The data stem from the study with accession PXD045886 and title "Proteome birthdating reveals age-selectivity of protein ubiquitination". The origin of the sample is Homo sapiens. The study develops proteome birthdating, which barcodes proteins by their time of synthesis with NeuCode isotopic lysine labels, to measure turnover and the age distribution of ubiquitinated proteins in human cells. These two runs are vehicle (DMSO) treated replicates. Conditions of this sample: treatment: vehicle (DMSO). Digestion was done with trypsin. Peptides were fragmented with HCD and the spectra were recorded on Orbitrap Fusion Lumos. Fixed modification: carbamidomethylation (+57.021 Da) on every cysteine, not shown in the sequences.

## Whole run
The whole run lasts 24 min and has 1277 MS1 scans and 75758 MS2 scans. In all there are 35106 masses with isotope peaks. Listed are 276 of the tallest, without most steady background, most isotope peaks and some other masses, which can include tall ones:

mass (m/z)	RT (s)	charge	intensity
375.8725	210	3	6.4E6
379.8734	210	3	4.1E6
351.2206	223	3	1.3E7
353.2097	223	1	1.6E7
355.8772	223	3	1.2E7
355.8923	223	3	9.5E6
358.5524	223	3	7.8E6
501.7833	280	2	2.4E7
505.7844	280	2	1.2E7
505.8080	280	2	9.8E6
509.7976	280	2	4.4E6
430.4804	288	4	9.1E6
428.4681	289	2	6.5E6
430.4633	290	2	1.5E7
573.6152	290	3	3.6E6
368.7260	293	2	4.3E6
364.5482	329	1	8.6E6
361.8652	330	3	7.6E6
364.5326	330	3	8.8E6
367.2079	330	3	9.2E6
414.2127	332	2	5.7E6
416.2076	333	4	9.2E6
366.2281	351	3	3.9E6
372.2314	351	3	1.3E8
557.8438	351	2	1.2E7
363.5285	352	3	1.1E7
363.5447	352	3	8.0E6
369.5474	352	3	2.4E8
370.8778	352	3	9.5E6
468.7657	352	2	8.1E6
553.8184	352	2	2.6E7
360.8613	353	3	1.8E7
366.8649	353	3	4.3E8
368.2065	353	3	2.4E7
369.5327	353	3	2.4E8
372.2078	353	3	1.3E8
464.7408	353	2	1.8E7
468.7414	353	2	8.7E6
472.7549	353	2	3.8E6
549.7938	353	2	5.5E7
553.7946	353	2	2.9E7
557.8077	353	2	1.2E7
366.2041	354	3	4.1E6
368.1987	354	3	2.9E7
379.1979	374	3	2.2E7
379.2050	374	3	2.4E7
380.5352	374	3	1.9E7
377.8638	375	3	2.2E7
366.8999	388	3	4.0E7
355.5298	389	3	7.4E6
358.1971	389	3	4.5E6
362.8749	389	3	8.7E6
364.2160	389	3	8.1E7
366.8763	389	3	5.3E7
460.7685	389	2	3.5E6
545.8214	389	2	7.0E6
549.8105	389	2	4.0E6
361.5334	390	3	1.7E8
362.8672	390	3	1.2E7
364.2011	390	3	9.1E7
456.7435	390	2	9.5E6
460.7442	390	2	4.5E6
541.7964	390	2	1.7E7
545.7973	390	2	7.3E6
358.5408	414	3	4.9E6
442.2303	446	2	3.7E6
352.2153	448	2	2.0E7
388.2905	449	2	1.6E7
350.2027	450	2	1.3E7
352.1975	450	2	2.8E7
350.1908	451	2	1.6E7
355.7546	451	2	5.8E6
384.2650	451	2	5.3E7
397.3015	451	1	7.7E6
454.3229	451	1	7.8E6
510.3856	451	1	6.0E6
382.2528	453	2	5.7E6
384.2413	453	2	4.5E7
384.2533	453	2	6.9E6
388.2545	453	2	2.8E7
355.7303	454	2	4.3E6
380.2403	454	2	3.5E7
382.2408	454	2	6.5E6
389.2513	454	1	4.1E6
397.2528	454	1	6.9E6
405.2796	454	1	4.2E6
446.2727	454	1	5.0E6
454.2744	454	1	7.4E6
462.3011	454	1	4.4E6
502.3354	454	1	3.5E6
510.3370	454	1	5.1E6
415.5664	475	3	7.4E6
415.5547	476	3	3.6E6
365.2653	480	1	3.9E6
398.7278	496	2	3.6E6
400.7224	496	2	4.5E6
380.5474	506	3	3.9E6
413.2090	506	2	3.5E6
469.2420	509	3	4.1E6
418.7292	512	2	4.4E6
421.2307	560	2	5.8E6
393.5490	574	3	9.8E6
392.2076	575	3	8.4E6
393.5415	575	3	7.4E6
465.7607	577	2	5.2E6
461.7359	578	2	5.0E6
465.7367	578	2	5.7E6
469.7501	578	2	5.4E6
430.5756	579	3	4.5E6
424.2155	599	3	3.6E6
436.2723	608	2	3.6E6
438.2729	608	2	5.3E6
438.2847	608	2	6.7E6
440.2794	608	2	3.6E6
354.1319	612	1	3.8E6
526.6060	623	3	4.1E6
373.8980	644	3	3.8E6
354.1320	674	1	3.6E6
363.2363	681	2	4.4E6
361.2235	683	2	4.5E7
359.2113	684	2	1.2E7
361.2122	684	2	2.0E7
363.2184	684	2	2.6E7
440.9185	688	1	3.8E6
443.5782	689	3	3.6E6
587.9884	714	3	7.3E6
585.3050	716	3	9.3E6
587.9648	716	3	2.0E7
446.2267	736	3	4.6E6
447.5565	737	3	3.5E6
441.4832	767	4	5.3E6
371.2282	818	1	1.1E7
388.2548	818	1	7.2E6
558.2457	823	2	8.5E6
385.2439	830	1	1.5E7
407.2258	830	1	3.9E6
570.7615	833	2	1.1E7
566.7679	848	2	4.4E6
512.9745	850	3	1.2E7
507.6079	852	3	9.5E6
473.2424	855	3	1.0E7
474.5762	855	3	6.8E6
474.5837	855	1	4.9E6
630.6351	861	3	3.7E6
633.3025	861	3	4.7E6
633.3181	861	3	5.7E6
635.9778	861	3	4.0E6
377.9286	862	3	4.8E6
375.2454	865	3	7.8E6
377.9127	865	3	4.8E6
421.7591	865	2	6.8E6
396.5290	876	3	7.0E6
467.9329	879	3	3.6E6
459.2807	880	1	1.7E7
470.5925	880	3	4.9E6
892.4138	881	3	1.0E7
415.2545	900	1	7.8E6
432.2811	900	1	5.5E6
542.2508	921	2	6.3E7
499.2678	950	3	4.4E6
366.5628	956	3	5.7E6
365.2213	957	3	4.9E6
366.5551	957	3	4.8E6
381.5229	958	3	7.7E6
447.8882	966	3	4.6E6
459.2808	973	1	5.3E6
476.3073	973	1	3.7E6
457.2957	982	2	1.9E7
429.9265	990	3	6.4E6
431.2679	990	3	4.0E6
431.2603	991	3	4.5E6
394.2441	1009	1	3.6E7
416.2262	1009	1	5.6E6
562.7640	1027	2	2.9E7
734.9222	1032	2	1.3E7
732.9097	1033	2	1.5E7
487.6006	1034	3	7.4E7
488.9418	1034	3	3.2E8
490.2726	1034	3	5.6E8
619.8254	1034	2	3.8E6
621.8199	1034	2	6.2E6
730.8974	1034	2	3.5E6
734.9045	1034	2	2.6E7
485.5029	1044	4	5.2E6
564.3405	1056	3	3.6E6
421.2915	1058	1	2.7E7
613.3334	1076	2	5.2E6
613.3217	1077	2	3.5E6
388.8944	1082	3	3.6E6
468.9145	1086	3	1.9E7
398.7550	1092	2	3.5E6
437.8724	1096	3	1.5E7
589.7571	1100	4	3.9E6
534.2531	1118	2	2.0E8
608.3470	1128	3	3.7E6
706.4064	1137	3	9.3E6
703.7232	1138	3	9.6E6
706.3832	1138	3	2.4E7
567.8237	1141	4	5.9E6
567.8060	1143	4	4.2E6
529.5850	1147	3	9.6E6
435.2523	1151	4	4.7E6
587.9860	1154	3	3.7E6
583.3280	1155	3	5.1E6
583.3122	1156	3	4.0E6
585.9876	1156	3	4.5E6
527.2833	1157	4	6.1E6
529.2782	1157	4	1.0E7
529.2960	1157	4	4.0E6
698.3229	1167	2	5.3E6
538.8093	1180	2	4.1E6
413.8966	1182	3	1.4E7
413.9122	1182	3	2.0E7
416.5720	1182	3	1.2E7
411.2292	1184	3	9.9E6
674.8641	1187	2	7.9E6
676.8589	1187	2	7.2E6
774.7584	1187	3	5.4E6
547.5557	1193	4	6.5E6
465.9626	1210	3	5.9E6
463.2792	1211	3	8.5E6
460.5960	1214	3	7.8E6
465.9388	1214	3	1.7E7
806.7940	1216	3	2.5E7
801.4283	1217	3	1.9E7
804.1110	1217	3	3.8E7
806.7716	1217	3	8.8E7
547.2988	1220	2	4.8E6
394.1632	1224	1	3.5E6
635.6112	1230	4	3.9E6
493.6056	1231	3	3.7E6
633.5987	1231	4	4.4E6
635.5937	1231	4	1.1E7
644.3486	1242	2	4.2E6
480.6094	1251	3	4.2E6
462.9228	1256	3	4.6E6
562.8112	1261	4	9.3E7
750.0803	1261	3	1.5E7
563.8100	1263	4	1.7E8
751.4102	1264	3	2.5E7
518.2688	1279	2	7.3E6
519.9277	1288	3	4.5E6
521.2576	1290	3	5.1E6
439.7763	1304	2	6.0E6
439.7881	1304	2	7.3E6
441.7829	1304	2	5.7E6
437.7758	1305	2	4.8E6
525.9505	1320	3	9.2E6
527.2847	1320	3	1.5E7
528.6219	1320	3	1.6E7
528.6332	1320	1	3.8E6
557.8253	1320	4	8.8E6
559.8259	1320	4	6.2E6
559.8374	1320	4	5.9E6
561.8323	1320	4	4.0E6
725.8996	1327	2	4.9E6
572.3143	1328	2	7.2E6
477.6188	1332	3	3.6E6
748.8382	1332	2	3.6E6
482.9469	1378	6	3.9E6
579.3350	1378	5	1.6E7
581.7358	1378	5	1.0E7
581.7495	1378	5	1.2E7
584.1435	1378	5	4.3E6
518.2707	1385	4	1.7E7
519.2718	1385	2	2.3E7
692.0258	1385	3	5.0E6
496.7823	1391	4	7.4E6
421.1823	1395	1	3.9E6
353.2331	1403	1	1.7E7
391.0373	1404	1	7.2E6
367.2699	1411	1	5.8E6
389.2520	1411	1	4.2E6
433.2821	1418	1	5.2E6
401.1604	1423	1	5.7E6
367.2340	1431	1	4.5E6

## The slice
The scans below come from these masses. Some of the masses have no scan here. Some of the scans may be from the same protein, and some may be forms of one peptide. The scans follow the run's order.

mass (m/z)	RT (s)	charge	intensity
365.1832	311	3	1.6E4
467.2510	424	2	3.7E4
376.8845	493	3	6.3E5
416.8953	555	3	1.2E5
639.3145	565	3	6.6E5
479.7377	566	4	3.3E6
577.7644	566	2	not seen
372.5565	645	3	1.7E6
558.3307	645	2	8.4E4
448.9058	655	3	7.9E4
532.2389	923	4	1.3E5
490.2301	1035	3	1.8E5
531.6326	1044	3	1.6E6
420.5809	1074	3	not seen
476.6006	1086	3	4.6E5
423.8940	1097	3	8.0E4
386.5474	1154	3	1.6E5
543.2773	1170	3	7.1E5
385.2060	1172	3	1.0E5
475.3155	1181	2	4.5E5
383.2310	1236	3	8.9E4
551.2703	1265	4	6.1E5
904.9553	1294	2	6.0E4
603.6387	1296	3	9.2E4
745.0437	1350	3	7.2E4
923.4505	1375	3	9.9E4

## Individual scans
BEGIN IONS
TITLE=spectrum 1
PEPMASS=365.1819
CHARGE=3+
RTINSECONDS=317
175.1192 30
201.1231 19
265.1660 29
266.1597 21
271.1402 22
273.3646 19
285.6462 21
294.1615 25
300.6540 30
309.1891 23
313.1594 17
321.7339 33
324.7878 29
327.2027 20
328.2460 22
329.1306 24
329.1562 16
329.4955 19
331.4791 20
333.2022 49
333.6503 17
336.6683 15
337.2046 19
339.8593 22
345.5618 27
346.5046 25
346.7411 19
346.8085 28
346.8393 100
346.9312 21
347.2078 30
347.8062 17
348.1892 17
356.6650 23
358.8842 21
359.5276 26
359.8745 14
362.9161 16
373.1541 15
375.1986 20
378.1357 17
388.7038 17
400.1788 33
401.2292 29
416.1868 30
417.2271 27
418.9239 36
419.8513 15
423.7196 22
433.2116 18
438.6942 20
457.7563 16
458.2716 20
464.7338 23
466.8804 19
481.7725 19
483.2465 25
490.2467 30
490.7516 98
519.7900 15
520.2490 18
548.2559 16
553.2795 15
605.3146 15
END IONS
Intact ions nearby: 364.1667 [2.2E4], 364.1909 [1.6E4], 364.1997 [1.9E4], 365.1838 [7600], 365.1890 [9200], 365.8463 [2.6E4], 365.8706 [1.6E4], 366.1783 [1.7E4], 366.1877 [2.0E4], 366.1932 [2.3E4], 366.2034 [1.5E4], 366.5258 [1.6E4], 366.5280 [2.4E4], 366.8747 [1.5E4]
First choice: unassigned

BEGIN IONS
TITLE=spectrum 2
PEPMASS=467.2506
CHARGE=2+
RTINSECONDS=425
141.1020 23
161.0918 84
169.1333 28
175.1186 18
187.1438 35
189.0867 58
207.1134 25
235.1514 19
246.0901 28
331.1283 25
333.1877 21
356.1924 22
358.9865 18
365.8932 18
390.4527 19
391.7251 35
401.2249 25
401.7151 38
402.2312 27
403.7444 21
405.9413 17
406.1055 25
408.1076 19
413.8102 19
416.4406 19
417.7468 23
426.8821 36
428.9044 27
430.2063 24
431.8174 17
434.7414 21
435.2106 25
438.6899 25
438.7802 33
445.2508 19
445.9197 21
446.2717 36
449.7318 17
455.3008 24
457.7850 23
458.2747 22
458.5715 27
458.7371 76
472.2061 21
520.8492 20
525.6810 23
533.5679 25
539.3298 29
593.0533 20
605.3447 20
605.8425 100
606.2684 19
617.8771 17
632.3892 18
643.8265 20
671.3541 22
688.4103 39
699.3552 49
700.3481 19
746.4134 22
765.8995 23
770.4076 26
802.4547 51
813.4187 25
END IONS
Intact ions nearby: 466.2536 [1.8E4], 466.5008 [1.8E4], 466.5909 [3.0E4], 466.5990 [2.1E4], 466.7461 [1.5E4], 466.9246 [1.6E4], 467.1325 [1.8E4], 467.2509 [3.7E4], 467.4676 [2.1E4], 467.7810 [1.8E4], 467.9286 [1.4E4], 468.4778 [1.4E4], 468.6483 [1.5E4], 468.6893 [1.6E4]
First choice: MNK[GG]LGTR
Chance of being right: 99%
Alternative assignments: -
Protein: Caveolae-associated protein 1 (CAVIN1, Q6NZI2)
Peak annotations:
- 175.1186: y1
- 246.0901: b2
- 333.1877: y3
- 446.2717: y4
- 458.7371: precursor-NH3++
- 688.4103: y5
- 802.4547: y6

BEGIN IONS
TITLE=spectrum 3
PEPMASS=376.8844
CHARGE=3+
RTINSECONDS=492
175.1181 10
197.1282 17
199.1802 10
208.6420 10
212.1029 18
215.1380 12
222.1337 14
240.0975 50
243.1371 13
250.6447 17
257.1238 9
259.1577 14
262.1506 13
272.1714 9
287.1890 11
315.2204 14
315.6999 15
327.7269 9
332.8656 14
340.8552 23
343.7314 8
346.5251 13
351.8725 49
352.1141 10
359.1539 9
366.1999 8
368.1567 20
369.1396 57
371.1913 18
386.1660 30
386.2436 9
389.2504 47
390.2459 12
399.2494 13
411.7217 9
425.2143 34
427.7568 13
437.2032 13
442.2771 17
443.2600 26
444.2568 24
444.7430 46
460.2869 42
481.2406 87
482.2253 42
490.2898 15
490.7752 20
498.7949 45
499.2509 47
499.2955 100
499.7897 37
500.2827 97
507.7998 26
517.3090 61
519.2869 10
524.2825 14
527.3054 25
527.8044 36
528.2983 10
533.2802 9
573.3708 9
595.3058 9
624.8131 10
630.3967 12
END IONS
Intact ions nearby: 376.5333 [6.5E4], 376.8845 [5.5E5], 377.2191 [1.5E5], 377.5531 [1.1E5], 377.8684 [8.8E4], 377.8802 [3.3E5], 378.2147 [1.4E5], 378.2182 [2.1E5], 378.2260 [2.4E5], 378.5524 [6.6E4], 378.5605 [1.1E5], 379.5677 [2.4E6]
First choice: QQELIQK[GG]K
Chance of being right: 70%
Alternative assignments: QQELIQKK[GG] - 25%
Protein: ATP-dependent DNA helicase Q1 (RECQL, P46063)
Peak annotations under the best match:
- 240.0975: b2-NH3
- 250.6447: y3-NH3++
- 257.1238: b2
- 259.1577: y3++
- 315.6999: y4++
- 368.1567: b3-H2O
- 369.1396: b3-NH3
- 371.1913: internal QEL
- 386.1660: b3
- 389.2504: y2
- 427.7568: y6-H2O++
- 481.2406: b4-H2O
- 482.2253: b4-NH3
- 499.2509: b4
- 499.2955: y3-H2O
- 500.2827: y3-NH3
- 517.3090: y3
- 595.3058: b5-NH3
- 630.3967: y4

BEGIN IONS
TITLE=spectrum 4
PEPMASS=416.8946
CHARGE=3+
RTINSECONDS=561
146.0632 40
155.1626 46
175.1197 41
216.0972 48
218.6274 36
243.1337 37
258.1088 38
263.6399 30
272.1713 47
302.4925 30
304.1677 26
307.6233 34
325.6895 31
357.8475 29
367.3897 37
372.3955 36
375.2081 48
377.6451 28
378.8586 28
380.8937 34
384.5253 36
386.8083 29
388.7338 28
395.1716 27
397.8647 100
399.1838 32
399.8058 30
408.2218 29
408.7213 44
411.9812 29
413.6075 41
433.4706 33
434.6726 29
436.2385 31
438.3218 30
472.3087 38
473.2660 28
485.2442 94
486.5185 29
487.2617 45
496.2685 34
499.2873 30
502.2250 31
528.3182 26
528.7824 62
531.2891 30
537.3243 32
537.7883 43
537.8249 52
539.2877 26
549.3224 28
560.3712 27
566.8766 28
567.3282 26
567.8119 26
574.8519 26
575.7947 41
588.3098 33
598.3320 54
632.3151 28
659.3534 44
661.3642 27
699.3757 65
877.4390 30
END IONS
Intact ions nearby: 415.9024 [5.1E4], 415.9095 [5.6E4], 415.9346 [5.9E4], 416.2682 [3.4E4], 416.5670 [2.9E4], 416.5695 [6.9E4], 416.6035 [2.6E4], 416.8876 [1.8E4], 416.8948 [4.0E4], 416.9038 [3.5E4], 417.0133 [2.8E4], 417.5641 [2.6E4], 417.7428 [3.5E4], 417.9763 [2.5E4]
First choice: AK[GG]YLATSQPR
Chance of being right: 50%
Alternative assignments: -
Protein: Protein tweety homolog 3 (TTYH3, Q9C0H2), if the peptide is right
Peak annotations:
- 175.1197: y1
- 272.1713: y2
- 487.2617: y4
- 528.7824: b9-H2O++
- 537.7883: b9++
- 588.3098: y5
- 659.3534: y6
- 661.3642: b5

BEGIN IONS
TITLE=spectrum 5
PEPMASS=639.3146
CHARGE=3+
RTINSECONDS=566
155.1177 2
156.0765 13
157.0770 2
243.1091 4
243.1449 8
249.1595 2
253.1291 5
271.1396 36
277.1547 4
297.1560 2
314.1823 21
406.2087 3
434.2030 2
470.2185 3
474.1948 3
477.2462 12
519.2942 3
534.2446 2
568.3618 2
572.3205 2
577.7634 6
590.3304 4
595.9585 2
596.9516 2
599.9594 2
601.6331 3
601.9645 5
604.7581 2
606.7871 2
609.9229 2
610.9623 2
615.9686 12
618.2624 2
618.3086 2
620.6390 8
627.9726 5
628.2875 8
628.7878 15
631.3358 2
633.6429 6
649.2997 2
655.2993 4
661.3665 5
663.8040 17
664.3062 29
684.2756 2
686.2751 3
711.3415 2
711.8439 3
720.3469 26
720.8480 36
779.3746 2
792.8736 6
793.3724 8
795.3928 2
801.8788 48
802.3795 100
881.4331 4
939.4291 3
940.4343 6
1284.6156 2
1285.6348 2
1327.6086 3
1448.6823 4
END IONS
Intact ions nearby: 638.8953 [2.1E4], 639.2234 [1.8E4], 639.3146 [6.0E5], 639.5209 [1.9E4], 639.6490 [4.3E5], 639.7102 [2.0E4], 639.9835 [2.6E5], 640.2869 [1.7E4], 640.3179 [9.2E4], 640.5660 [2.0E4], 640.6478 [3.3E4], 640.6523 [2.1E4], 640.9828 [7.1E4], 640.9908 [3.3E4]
First choice: AK[GG]YLATSQPRPDSSGSH
Chance of being right: 99%
Alternative assignments: -
Protein: Protein tweety homolog 3 (TTYH3, Q9C0H2)
Peak annotations:
- 156.0765: y1
- 243.1091: y2
- 297.1560: b2-NH3
- 314.1823: b2
- 470.2185: y9++
- 474.1948: y5
- 477.2462: b3
- 519.2942: internal K[GG]YL
- 534.2446: y10++
- 572.3205: b4-H2O
- 577.7634: y11++
- 590.3304: b4
- 628.2875: y12++
- 633.6429: precursor-NH3+++
- 655.2993: y13-NH3++
- 661.3665: b5
- 663.8040: y13++
- 686.2751: y7
- 711.3415: y14-H2O++
- 711.8439: y14-H2O++ isotope
- 720.3469: y14++
- 720.8480: y14++ isotope
- 792.8736: y15-H2O++
- 793.3724: y15-NH3++
- 801.8788: y15++
- 939.4291: y9

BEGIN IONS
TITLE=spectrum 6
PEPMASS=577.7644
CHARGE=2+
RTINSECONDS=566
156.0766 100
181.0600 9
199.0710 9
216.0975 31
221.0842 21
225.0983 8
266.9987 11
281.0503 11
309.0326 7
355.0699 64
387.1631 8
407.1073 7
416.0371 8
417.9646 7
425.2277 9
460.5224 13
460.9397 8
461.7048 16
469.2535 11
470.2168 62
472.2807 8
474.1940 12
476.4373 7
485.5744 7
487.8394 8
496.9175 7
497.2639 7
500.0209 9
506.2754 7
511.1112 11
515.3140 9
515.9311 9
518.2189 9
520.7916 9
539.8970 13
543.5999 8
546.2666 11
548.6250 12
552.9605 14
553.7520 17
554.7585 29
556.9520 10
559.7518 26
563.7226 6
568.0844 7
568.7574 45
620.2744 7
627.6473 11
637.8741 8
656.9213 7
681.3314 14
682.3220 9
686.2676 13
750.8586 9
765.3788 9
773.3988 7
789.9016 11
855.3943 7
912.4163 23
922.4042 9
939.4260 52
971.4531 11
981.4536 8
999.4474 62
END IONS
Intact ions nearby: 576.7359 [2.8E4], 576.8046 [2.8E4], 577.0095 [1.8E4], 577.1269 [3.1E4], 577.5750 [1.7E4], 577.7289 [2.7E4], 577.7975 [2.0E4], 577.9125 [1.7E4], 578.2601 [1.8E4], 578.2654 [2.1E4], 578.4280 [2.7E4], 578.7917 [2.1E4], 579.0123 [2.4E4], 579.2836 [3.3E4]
Against scan 5, the neutral mass is about 761.41 Da lighter. Shared peaks include that scan's y1, y5, y7, y9 and y9++.
First choice: SQPRPDSSGSH
Chance of being right: 99%
Alternative assignments: -
Protein: Protein tweety homolog 3 (TTYH3, Q9C0H2)
Peak annotations:
- 156.0766: y1
- 199.0710: b2-NH3
- 216.0975: b2
- 225.0983: y2-H2O
- 387.1631: y4
- 461.7048: y9-NH3++
- 469.2535: b4
- 470.2168: y9++
- 474.1940: y5
- 568.7574: precursor-H2O++
- 681.3314: b6
- 686.2676: y7
- 855.3943: b8
- 912.4163: b9
- 922.4042: y9-NH3
- 939.4260: y9
- 971.4531: a10
- 999.4474: b10

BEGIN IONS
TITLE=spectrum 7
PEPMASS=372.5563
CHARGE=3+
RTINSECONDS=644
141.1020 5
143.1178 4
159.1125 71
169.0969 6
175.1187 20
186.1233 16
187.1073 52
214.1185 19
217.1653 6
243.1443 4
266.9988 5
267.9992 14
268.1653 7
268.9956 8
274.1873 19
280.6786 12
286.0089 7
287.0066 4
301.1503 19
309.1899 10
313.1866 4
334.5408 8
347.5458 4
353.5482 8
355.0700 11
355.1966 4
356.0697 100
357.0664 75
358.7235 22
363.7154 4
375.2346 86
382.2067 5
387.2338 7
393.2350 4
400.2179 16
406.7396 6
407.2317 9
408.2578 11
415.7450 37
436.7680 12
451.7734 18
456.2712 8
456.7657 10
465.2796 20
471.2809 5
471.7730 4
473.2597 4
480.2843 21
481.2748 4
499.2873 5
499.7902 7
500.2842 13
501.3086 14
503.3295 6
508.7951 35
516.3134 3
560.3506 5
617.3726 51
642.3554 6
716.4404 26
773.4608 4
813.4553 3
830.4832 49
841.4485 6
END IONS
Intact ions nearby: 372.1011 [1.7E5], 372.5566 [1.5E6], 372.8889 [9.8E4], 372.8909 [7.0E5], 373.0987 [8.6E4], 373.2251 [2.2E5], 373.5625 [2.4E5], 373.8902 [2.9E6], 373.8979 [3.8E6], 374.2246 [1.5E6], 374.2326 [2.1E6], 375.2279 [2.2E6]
First choice: VSVNVK[GG]TVR
Chance of being right: 99%
Alternative assignments: -
Protein: Caveolae-associated protein 1 (CAVIN1, Q6NZI2)
Peak annotations:
- 159.1125: a2
- 169.0969: b2-H2O
- 175.1187: y1
- 186.1233: internal VN-CO
- 187.1073: b2
- 214.1185: internal VN
- 268.1653: b3-H2O
- 274.1873: y2
- 301.1503: internal SVN
- 309.1899: y4++
- 313.1866: internal VNV
- 358.7235: y5++
- 375.2346: y3
- 382.2067: b4-H2O
- 400.2179: b4
- 406.7396: y6-H2O++
- 407.2317: y6-NH3++
- 415.7450: y6++
- 456.2712: y7-H2O++
- 456.7657: y7-NH3++
- 465.2796: y7++
- 481.2748: b5-H2O
- 499.2873: b5
- 499.7902: y8-H2O++
- 500.2842: y8-NH3++
- 508.7951: y8++
- 617.3726: y4
- 716.4404: y5
- 813.4553: y6-NH3
- 830.4832: y6

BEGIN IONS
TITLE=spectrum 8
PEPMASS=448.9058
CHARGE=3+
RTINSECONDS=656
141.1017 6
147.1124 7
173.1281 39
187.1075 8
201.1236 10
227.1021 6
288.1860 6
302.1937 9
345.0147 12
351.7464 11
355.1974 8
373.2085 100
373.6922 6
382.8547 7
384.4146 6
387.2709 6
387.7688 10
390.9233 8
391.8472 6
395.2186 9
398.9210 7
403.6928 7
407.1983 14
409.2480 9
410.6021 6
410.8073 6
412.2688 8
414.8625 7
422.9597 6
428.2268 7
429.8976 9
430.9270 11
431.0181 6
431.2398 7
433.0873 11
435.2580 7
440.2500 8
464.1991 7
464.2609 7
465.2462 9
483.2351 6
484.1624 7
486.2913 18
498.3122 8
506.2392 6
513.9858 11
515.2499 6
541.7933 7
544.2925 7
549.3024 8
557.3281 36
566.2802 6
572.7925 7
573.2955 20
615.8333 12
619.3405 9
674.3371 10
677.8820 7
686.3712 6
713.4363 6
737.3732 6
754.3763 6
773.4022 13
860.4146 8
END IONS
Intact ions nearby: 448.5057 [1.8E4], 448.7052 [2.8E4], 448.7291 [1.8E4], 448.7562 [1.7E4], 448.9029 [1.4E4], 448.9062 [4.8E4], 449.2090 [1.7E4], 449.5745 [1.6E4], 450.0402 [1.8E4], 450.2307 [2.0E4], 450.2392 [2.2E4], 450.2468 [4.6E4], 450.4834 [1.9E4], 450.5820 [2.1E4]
First choice: SLK[GG]ESEALPEK
Chance of being right: 99%
Alternative assignments: -
Protein: Caveolae-associated protein 1 (CAVIN1, Q6NZI2)
Peak annotations:
- 147.1124: y1
- 173.1281: a2
- 187.1075: y3++
- 201.1236: b2
- 355.1974: y3-H2O
- 373.2085: y3
- 486.2913: y4
- 557.3281: y5
- 572.7925: y9++
- 686.3712: y6
- 773.4022: y7

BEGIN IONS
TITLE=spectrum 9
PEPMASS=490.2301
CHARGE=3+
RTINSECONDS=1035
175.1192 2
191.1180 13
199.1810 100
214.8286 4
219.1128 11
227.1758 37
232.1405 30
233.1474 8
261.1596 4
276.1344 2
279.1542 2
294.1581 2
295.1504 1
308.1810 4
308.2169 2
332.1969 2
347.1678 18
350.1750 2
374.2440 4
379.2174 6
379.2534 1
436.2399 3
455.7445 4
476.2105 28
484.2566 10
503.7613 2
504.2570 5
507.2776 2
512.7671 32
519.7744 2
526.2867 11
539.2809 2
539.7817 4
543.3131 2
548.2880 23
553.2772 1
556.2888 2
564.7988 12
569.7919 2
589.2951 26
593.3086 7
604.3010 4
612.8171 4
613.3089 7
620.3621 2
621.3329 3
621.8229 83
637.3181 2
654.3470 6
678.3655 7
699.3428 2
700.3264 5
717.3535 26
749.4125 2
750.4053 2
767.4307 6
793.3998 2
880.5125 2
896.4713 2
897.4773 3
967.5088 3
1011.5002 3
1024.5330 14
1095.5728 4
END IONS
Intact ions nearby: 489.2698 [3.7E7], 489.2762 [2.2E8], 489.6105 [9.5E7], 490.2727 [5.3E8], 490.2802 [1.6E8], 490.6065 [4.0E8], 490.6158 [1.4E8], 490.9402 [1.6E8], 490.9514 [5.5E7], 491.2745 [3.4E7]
First choice: no reliable match

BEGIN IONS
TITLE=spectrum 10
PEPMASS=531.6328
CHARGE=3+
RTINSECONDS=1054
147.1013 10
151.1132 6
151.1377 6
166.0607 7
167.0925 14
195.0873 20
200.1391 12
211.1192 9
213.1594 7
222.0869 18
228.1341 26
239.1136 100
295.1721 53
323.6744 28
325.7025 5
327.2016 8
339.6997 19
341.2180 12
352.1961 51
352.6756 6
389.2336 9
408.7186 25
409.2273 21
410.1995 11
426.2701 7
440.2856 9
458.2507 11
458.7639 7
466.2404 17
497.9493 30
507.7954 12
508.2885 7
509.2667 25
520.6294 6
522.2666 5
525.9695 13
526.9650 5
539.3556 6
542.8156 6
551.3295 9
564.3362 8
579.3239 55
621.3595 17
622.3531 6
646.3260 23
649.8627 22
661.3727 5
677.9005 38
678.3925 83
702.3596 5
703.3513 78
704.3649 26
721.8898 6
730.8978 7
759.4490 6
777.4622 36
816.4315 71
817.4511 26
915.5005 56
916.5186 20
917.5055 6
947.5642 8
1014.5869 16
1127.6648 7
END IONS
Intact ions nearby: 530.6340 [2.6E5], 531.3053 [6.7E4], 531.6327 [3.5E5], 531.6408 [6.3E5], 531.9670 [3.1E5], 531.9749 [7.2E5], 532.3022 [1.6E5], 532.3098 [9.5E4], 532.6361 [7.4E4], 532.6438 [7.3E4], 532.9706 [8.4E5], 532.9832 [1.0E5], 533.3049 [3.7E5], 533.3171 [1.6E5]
First choice: no peptide assigned

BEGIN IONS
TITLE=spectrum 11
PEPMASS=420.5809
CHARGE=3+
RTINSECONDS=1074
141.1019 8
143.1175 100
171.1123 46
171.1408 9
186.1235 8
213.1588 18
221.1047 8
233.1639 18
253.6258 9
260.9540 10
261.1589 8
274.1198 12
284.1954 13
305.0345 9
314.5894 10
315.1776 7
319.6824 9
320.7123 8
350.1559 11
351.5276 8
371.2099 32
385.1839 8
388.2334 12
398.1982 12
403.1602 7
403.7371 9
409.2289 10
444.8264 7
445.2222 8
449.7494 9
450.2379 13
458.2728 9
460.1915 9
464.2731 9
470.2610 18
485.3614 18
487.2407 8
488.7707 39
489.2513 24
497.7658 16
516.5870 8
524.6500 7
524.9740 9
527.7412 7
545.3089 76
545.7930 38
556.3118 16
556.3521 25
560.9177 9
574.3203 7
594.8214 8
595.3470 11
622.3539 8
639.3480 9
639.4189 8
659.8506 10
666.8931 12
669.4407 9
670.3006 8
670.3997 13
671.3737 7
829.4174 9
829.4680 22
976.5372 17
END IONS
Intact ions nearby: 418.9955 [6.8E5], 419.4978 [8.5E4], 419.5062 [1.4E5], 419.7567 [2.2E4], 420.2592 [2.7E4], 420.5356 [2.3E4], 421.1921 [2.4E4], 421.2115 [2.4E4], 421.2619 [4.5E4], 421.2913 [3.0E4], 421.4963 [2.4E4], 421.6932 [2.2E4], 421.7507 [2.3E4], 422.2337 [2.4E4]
First choice: AVIFCLSADK[Label:2H(4)]K[Label:2H(4)]
Chance of being right: 99%
Alternative assignments: -
Protein: Destrin (DSTN, P60981)
Peak annotations:
- 143.1175: a2
- 171.1123: b2
- 284.1954: b3
- 488.7707: y8++
- 545.3089: y9++
- 556.3521: y5
- 669.4407: y6
- 829.4680: y7
- 976.5372: y8

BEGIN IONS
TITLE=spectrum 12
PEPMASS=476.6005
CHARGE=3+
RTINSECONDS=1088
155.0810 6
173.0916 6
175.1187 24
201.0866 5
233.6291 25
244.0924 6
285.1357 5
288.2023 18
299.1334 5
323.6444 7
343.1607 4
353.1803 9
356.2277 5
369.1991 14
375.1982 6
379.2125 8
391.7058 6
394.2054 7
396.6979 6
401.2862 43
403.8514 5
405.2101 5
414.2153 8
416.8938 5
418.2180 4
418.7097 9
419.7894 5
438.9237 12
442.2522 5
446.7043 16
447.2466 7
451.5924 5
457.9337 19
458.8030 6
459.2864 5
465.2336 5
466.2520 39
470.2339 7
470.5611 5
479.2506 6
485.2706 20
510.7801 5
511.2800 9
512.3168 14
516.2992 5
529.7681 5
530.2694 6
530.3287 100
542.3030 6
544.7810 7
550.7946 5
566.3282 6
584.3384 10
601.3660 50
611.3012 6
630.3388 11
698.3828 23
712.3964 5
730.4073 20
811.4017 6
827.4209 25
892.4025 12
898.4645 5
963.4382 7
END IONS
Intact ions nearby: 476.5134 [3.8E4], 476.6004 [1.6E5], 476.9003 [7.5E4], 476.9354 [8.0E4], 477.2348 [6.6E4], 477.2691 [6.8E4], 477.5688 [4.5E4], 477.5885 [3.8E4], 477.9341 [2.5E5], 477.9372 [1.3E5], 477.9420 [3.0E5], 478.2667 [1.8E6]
First choice: K[GG]LEVNEAELLR
Chance of being right: 99%
Alternative assignments: -
Protein: Caveolae-associated protein 1 (CAVIN1, Q6NZI2)
Peak annotations:
- 173.0916: internal EA-CO
- 175.1187: y1
- 201.0866: internal EA
- 244.0924: internal NE
- 288.2023: y2
- 343.1607: internal EVN
- 356.2277: b2
- 401.2862: y3
- 405.2101: b6-H2O++
- 414.2153: b6++
- 485.2706: b3
- 512.3168: y4-H2O
- 530.3287: y4
- 566.3282: b4-H2O
- 584.3384: b4
- 601.3660: y5
- 698.3828: b5
- 712.3964: y6-H2O
- 730.4073: y6
- 827.4209: b6
- 898.4645: b7

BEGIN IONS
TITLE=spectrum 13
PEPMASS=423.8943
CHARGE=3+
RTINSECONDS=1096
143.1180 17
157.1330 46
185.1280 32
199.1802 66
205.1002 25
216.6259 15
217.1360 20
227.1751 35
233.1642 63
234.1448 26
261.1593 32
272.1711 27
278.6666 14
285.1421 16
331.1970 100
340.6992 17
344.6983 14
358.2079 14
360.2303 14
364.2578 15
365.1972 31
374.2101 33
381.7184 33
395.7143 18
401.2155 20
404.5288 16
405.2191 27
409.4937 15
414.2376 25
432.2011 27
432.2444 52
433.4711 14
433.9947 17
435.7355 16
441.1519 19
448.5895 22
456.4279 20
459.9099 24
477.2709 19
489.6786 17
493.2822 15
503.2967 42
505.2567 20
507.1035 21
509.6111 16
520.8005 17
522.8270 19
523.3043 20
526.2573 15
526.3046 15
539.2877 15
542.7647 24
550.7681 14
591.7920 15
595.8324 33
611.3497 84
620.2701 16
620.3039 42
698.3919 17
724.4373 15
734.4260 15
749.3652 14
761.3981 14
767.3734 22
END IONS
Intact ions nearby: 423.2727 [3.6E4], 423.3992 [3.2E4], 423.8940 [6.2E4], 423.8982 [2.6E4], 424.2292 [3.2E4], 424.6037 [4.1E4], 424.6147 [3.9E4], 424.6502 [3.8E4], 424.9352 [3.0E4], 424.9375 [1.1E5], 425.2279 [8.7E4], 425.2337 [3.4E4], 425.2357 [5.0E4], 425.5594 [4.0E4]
First choice: FLK[GG]FGMTPSK
Chance of being right: 99%
Alternative assignments: -
Protein: Transitional endoplasmic reticulum ATPase (VCP, P55072)
Peak annotations:
- 216.6259: y4++
- 233.1642: a2
- 234.1448: y2
- 261.1593: b2
- 331.1970: y3
- 414.2376: y4-H2O
- 432.2444: y4
- 503.2967: b3
- 505.2567: y8++
- 620.3039: y6
- 749.3652: y7-H2O
- 767.3734: y7

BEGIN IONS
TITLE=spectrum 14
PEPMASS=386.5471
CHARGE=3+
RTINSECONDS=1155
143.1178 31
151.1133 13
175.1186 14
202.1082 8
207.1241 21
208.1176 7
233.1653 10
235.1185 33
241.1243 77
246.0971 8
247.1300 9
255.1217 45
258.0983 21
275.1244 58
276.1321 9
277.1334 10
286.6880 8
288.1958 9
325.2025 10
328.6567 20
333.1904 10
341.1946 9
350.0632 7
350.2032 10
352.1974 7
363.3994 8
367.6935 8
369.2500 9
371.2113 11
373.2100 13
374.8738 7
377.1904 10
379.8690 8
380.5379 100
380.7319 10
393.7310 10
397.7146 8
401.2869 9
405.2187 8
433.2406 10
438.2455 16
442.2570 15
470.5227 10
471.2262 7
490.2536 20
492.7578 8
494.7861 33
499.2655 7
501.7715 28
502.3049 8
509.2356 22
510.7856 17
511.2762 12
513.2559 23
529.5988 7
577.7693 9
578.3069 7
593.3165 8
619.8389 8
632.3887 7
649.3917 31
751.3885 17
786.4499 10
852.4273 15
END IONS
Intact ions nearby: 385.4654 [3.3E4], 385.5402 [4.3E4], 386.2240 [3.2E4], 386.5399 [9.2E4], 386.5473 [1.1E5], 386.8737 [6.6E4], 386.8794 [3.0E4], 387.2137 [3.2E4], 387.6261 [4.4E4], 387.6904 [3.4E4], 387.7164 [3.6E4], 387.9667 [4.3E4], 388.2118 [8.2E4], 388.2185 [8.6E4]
First choice: HHPHFLTHK[Label:2H(4)]
Chance of being right: 99%
Alternative assignments: -
Protein: Unconventional myosin-Ic (MYO1C, O00159)
Peak annotations:
- 247.1300: a2
- 255.1217: b4++
- 275.1244: b2
- 288.1958: y2
- 325.2025: y5++
- 328.6567: b5++
- 352.1974: internal LTH
- 393.7310: y6++
- 442.2570: y7++
- 499.2655: internal HFLT
- 509.2356: b4
- 510.7856: y8++
- 649.3917: y5
- 786.4499: y6
- 852.4273: b7-H2O

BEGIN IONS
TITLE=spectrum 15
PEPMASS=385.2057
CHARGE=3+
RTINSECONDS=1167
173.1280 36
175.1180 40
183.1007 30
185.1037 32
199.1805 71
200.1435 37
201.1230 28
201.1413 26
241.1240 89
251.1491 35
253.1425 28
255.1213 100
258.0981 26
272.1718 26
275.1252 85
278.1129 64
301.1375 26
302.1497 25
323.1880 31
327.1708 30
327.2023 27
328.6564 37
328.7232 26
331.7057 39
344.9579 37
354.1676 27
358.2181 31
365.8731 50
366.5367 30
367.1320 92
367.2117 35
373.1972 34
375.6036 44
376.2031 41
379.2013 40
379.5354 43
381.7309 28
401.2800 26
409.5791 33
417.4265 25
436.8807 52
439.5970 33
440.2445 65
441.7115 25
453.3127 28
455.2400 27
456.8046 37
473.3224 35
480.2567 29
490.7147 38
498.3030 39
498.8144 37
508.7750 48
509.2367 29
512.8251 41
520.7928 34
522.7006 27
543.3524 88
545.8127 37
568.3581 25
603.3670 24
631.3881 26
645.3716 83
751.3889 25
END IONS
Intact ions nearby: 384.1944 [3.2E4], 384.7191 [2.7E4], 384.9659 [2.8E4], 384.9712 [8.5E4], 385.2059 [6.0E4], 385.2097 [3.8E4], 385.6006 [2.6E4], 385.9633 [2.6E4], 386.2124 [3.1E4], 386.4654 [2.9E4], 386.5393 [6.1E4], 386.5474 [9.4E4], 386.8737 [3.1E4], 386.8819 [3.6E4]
Compared with scan 14, the neutral mass is about 4.02 Da lighter. Shared peaks include scan 14's b2, b4, b4++ and b5++. Shifted by that mass, divided by the ion's charge: scan 14's y5 to 645.3716, y5++ to 323.1880, y7++ to 440.2445, y8++ to 508.7750.
First choice: HHPHFLTHK
Chance of being right: 95%
Alternative assignments: -
Protein: Unconventional myosin-Ic (MYO1C, O00159)
Peak annotations:
- 255.1213: b4++
- 275.1252: b2
- 323.1880: y5++
- 328.6564: b5++
- 354.1676: b3-H2O
- 367.2117: y3-H2O
- 379.2013: precursor-H2O+++
- 379.5354: precursor-H2O+++ isotope
- 440.2445: y7++
- 498.3030: y4
- 508.7750: y8++
- 509.2367: b4
- 645.3716: y5

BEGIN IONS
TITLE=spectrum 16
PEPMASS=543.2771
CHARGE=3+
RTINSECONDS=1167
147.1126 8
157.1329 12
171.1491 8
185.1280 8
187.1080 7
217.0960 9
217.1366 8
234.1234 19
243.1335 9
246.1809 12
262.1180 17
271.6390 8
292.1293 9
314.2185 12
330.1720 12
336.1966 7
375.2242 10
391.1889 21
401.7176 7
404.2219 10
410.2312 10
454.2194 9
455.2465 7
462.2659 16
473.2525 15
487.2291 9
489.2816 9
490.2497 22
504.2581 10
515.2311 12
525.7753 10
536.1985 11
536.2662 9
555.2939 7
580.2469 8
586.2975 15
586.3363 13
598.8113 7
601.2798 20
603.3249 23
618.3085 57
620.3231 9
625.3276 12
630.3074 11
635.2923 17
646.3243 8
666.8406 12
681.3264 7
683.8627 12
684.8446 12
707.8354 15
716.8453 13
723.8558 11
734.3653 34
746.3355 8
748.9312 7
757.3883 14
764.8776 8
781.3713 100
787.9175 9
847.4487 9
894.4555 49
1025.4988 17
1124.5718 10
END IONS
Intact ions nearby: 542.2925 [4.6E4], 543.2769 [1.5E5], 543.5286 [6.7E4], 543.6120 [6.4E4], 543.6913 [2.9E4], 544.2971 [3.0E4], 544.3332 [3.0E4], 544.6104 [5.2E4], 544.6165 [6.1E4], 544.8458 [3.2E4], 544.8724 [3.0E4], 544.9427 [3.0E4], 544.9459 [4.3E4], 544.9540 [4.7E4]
First choice: NFK[GG]VMIYQDEVK
Chance of being right: 99%
Alternative assignments: -
Protein: Caveolae-associated protein 1 (CAVIN1, Q6NZI2)
Peak annotations:
- 147.1126: y1
- 234.1234: a2
- 246.1809: y2
- 262.1180: b2
- 292.1293: internal YQ
- 375.2242: y3
- 391.1889: y6++
- 473.2525: internal K[GG]VM
- 487.2291: b3-NH3
- 489.2816: internal FK[GG]V
- 490.2497: y4
- 504.2581: b3
- 536.1985: internal YQDE
- 586.2975: b4-NH3
- 586.3363: internal K[GG]VMI
- 601.2798: y5-NH3
- 603.3249: b4
- 618.3085: y5
- 620.3231: internal FK[GG]VM
- 734.3653: b5
- 757.3883: y11++
- 781.3713: y6
- 847.4487: b6
- 894.4555: y7
- 1025.4988: y8
- 1124.5718: y9

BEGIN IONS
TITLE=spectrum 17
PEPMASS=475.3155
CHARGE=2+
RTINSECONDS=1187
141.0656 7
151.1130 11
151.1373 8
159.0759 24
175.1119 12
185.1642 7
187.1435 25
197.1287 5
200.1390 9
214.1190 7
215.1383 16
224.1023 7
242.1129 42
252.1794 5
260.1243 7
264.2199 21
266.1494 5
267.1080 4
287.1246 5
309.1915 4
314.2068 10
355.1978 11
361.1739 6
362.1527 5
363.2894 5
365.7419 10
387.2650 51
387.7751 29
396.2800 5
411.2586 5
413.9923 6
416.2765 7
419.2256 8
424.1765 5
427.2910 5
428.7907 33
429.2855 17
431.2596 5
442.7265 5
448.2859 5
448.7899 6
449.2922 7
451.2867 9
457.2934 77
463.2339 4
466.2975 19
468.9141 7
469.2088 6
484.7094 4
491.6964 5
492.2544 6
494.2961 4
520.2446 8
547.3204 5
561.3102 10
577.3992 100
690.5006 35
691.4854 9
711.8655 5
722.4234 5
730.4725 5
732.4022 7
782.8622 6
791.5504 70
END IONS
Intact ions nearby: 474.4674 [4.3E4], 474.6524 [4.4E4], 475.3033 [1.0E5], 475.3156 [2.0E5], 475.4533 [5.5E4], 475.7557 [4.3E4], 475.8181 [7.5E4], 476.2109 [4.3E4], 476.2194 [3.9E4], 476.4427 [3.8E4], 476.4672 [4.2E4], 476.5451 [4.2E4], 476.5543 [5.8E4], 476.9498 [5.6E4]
First choice: GTTITLVLK[Label:2H(4)]
Chance of being right: 98%
Alternative assignments: -
Protein: Endoplasmin (HSP90B1, P14625)
Peak annotations:
- 141.0656: b2-H2O
- 151.1373: y1
- 159.0759: b2
- 242.1129: b3-H2O
- 260.1243: b3
- 264.2199: y2
- 314.2068: internal TLV
- 355.1978: b4-H2O
- 363.2894: y3
- 396.2800: y7++
- 427.2910: internal ITLV
- 690.5006: y6
- 791.5504: y7

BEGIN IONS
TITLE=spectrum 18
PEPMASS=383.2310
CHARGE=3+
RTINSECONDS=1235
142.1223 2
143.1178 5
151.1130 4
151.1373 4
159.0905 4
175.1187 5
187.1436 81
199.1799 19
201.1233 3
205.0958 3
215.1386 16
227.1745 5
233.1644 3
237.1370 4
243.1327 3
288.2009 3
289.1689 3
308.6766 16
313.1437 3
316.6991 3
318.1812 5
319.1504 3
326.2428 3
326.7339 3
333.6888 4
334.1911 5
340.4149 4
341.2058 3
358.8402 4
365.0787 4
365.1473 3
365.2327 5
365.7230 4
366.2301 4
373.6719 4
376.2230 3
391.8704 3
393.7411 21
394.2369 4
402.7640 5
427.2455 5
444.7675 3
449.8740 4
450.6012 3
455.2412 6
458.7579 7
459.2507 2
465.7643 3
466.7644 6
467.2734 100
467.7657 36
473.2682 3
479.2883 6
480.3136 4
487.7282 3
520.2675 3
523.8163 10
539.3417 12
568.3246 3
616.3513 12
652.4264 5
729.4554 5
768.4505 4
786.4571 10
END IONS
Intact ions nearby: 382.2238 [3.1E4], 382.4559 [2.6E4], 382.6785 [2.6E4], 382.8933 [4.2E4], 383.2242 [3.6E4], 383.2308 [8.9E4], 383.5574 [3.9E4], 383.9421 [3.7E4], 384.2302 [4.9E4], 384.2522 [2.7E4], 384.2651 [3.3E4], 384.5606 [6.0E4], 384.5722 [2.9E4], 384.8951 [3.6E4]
First choice: TLFGLHLSQK[Label:2H(4)]
Chance of being right: 98%
Alternative assignments: -
Protein: Bifunctional purine biosynthesis protein ATIC (ATIC, P31939)
Peak annotations:
- 151.1373: y1
- 187.1436: a2
- 201.1233: internal LS
- 205.0958: internal FG
- 215.1386: b2
- 318.1812: internal LFG
- 365.2327: y6++
- 366.2301: y3
- 393.7411: y7++
- 455.2412: internal FGLH
- 458.7579: y8-NH3++
- 467.2734: y8++
- 523.8163: y9++
- 729.4554: y6

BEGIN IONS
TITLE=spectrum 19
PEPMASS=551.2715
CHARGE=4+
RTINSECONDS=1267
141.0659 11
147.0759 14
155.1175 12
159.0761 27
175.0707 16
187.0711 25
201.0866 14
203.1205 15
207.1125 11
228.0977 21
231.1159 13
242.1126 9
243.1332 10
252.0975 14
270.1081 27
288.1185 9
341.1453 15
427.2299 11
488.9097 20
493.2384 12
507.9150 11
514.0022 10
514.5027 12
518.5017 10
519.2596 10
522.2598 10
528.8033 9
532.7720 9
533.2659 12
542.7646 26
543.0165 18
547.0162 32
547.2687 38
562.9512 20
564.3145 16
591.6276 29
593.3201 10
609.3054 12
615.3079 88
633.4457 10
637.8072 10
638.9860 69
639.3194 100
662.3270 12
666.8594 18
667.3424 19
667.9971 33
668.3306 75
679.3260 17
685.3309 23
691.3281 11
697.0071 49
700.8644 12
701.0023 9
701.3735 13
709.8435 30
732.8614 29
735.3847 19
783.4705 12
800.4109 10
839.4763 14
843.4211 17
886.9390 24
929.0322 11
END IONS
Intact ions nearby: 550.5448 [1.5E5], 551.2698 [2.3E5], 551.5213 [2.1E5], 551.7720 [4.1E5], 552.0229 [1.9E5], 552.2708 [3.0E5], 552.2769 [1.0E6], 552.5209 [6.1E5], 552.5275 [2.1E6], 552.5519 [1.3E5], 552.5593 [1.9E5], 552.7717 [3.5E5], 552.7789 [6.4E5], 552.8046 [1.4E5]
First choice: [Acetyl]-ASSAASSEHFEK[GG]LHEIFR
Chance of being right: 99%
Alternative assignments: -
Protein: Vesicle transport through interaction with t-SNAREs homolog 1B (VTI1B, Q9UEU0)
Peak annotations:
- 201.0866: b2
- 270.1081: b3-H2O
- 288.1185: b3
- 341.1453: b4-H2O
- 519.2596: internal FEK[GG]
- 528.8033: y7++
- 547.0162: precursor-NH3++++
- 547.2687: precursor-NH3++++ isotope
- 564.3145: y4
- 591.6276: y13+++
- 593.3201: y8++
- 615.3079: y14+++
- 638.9860: y15+++
- 639.3194: y15+++ isotope
- 666.8594: y9++
- 667.9971: y16+++
- 668.3306: y16+++ isotope
- 697.0071: y17+++
- 701.3735: y5
- 735.3847: y10++
- 843.4211: y12++
- 886.9390: y13++

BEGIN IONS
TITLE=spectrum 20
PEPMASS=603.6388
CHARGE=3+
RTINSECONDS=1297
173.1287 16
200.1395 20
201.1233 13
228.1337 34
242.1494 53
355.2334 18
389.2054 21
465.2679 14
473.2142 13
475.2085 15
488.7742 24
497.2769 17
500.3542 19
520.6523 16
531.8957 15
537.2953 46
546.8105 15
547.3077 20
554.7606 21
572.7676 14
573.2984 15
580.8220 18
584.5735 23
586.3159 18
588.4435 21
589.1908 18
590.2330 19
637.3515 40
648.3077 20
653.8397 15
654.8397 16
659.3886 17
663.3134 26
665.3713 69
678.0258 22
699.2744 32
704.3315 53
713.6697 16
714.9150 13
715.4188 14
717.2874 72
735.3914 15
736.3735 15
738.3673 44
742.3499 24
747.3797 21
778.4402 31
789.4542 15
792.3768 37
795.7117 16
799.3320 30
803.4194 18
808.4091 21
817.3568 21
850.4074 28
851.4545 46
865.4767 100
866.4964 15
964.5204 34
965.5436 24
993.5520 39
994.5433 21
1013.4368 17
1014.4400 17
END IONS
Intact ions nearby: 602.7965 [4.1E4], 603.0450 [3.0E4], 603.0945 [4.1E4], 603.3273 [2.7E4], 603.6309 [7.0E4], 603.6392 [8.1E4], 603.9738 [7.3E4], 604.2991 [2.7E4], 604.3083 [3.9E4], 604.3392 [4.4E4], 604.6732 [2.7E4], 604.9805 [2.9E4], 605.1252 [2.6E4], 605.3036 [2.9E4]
First choice: QAEMEGAVQSIQGELSK[Label:2H(4)]
Chance of being right: 60%
Alternative assignments: -
Protein: Caveolae-associated protein 1 (CAVIN1, Q6NZI2), if the peptide is right
Peak annotations:
- 228.1337: internal GAV
- 488.7742: y9-NH3++
- 497.2769: y9++
- 546.8105: y10++
- 547.3077: y10++ isotope
- 665.3713: y6
- 699.2744: b7-H2O
- 717.2874: b7
- 799.3320: b8-NH3
- 865.4767: y8
- 993.5520: y9
- 1013.4368: b10-H2O
- 1014.4400: b10-H2O isotope

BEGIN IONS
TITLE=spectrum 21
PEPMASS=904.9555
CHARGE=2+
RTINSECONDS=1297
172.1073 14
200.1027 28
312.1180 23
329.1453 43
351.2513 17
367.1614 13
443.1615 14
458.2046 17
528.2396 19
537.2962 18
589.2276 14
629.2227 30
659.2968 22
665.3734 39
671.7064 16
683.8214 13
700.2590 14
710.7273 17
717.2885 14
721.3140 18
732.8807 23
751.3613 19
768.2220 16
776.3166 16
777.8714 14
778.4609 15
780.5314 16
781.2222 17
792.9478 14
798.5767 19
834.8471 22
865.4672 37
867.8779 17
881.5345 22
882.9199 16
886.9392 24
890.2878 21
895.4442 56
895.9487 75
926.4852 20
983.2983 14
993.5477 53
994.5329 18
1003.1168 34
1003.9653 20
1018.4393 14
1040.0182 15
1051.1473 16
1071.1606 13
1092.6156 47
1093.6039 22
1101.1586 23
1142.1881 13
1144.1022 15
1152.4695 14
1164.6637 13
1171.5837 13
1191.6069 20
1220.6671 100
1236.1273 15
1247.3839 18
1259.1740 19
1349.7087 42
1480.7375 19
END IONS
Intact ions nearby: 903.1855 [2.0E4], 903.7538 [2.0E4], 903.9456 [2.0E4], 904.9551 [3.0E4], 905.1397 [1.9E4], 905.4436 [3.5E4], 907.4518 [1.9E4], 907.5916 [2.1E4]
First choice: QAEMEGAVQSIQGELSK[Label:2H(4)]
Chance of being right: 99%
Alternative assignments: -
Protein: Caveolae-associated protein 1 (CAVIN1, Q6NZI2)
Peak annotations:
- 172.1073: a2
- 200.1027: b2
- 312.1180: b3-NH3
- 329.1453: b3
- 351.2513: y3
- 443.1615: b4-NH3
- 589.2276: b5
- 629.2227: b6-NH3
- 665.3734: y6
- 700.2590: b7-NH3
- 717.2885: b7
- 778.4609: y7
- 895.9487: precursor-H2O++
- 993.5477: y9
- 1092.6156: y10
- 1220.6671: y12
- 1349.7087: y13
- 1480.7375: y14

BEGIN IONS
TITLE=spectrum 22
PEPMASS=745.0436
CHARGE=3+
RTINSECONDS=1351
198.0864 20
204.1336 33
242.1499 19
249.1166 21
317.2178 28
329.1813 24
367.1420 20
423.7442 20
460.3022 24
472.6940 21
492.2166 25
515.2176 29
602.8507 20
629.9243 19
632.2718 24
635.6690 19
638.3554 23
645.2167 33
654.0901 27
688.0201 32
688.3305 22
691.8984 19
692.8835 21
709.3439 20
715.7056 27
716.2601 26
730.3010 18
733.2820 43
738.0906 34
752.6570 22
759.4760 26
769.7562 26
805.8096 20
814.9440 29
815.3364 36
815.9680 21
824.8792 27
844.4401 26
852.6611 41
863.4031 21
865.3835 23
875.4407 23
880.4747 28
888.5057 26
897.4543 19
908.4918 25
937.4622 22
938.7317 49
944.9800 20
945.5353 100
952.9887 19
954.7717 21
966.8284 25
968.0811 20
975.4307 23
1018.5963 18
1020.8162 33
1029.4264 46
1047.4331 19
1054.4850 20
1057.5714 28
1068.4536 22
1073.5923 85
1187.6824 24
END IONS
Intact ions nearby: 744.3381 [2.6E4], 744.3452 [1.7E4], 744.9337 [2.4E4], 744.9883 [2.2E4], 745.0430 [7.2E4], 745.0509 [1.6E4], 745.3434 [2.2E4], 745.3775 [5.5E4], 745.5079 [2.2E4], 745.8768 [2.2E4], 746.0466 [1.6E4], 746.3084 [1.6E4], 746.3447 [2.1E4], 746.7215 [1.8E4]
First choice: QAEM[Oxidation]EGAVQSIQGELSK[GG]LGK
Chance of being right: 50%
Alternative assignments: QAEM[Oxidation]EGAVQSIQGELSKLGK[GG] - 45%
Protein: Caveolae-associated protein 1 (CAVIN1, Q6NZI2)
Peak annotations under the best match:
- 204.1336: y2
- 317.2178: y3
- 329.1813: internal QSI
- 645.2167: b6-NH3
- 716.2601: b7-NH3
- 733.2820: b7
- 759.4760: y6
- 814.9440: y15++
- 888.5057: y7
- 945.5353: y8
- 952.9887: y17++
- 1029.4264: b10-H2O
- 1047.4331: b10
- 1073.5923: y9

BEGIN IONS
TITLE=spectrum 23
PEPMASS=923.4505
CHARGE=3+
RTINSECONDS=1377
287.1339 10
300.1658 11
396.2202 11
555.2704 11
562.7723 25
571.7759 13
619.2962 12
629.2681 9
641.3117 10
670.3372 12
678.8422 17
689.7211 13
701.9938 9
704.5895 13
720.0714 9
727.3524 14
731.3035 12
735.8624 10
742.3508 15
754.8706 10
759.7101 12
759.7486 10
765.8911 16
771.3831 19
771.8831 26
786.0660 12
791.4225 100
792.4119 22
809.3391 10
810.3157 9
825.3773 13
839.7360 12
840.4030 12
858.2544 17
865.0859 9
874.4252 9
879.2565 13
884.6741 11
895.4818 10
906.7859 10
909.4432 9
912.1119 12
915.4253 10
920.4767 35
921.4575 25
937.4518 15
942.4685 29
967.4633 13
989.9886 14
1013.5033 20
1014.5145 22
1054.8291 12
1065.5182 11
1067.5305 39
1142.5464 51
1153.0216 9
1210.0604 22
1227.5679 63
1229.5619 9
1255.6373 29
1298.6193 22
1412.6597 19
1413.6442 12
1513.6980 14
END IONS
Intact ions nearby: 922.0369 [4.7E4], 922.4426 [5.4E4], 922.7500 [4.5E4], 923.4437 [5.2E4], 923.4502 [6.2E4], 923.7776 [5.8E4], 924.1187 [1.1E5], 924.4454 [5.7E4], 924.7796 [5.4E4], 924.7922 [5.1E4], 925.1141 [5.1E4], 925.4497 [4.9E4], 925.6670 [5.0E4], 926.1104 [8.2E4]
First choice: AYHEQLTVAEITNACFEPANQMVK[Label:2H(4)]
Chance of being right: 99%
Alternative assignments: -
Protein: Tubulin alpha-1C chain (TUBA1C, Q9BQE3)
Peak annotations:
- 287.1339: internal TNA
- 396.2202: y7++
- 562.7723: b10-H2O++
- 571.7759: b10++
- 629.2681: b5
- 670.3372: b12-NH3++
- 678.8422: b12++
- 727.3524: b13-NH3++
- 735.8624: b13++
- 742.3508: b6
- 771.3831: b14++
- 771.8831: b14++ isotope
- 825.3773: b7-H2O
- 920.4767: y8
- 942.4685: b8
- 1013.5033: b9
- 1014.5145: b9 isotope
- 1142.5464: b10
- 1227.5679: y10
- 1255.6373: b11
- 1298.6193: y11
- 1412.6597: y12
- 1513.6980: y13

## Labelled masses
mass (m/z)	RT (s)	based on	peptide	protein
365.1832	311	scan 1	unassigned	-
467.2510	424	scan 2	MNK[GG]LGTR	CAVIN1
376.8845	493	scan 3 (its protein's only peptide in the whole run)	QQELIQK[GG]K (site uncertain)	RECQL (rests on one peptide)
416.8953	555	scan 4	AK[GG]YLATSQPR (uncertain)	TTYH3, if the peptide is right
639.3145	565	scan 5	AK[GG]YLATSQPRPDSSGSH	TTYH3
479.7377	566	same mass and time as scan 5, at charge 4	AK[GG]YLATSQPRPDSSGSH	TTYH3
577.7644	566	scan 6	SQPRPDSSGSH	TTYH3
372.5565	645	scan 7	VSVNVK[GG]TVR	CAVIN1
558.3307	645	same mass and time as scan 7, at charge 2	VSVNVK[GG]TVR	CAVIN1
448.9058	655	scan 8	SLK[GG]ESEALPEK	CAVIN1
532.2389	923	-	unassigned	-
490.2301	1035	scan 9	unassigned	-
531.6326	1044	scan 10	unassigned	-
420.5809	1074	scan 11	AVIFCLSADK[Label:2H(4)]K[Label:2H(4)]	DSTN
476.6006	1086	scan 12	K[GG]LEVNEAELLR	CAVIN1
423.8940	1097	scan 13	FLK[GG]FGMTPSK	VCP
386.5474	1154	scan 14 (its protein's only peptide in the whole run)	HHPHFLTHK[Label:2H(4)]	MYO1C (rests on one peptide)
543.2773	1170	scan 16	NFK[GG]VMIYQDEVK	CAVIN1
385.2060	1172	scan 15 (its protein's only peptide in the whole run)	HHPHFLTHK	MYO1C (rests on one peptide)
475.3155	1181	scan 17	GTTITLVLK[Label:2H(4)]	HSP90B1
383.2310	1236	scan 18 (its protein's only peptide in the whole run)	TLFGLHLSQK[Label:2H(4)]	ATIC (rests on one peptide)
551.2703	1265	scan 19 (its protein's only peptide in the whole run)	[Acetyl]-ASSAASSEHFEK[GG]LHEIFR	VTI1B (rests on one peptide)
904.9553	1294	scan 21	QAEMEGAVQSIQGELSK[Label:2H(4)]	CAVIN1
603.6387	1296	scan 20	QAEMEGAVQSIQGELSK[Label:2H(4)] (uncertain)	CAVIN1, if the peptide is right
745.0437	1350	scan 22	QAEM[Oxidation]EGAVQSIQGELSK[GG]LGK (site uncertain)	CAVIN1
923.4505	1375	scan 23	AYHEQLTVAEITNACFEPANQMVK[Label:2H(4)]	TUBA1C

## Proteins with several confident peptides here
- Scans 2, 7, 8, 12, 16, 21 and 22: 7 peptides of Caveolae-associated protein 1 (CAVIN1, Q6NZI2). These scans cover residues 79-98, 117-125, 137-147, 150-161, 171-181 and 274-280 of its 390 residues. Scan 20 may belong here too.
- Scans 5 and 6: 2 peptides of Protein tweety homolog 3 (TTYH3, Q9C0H2). These scans cover residues 507-523 of its 523 residues. Scan 4 may belong here too.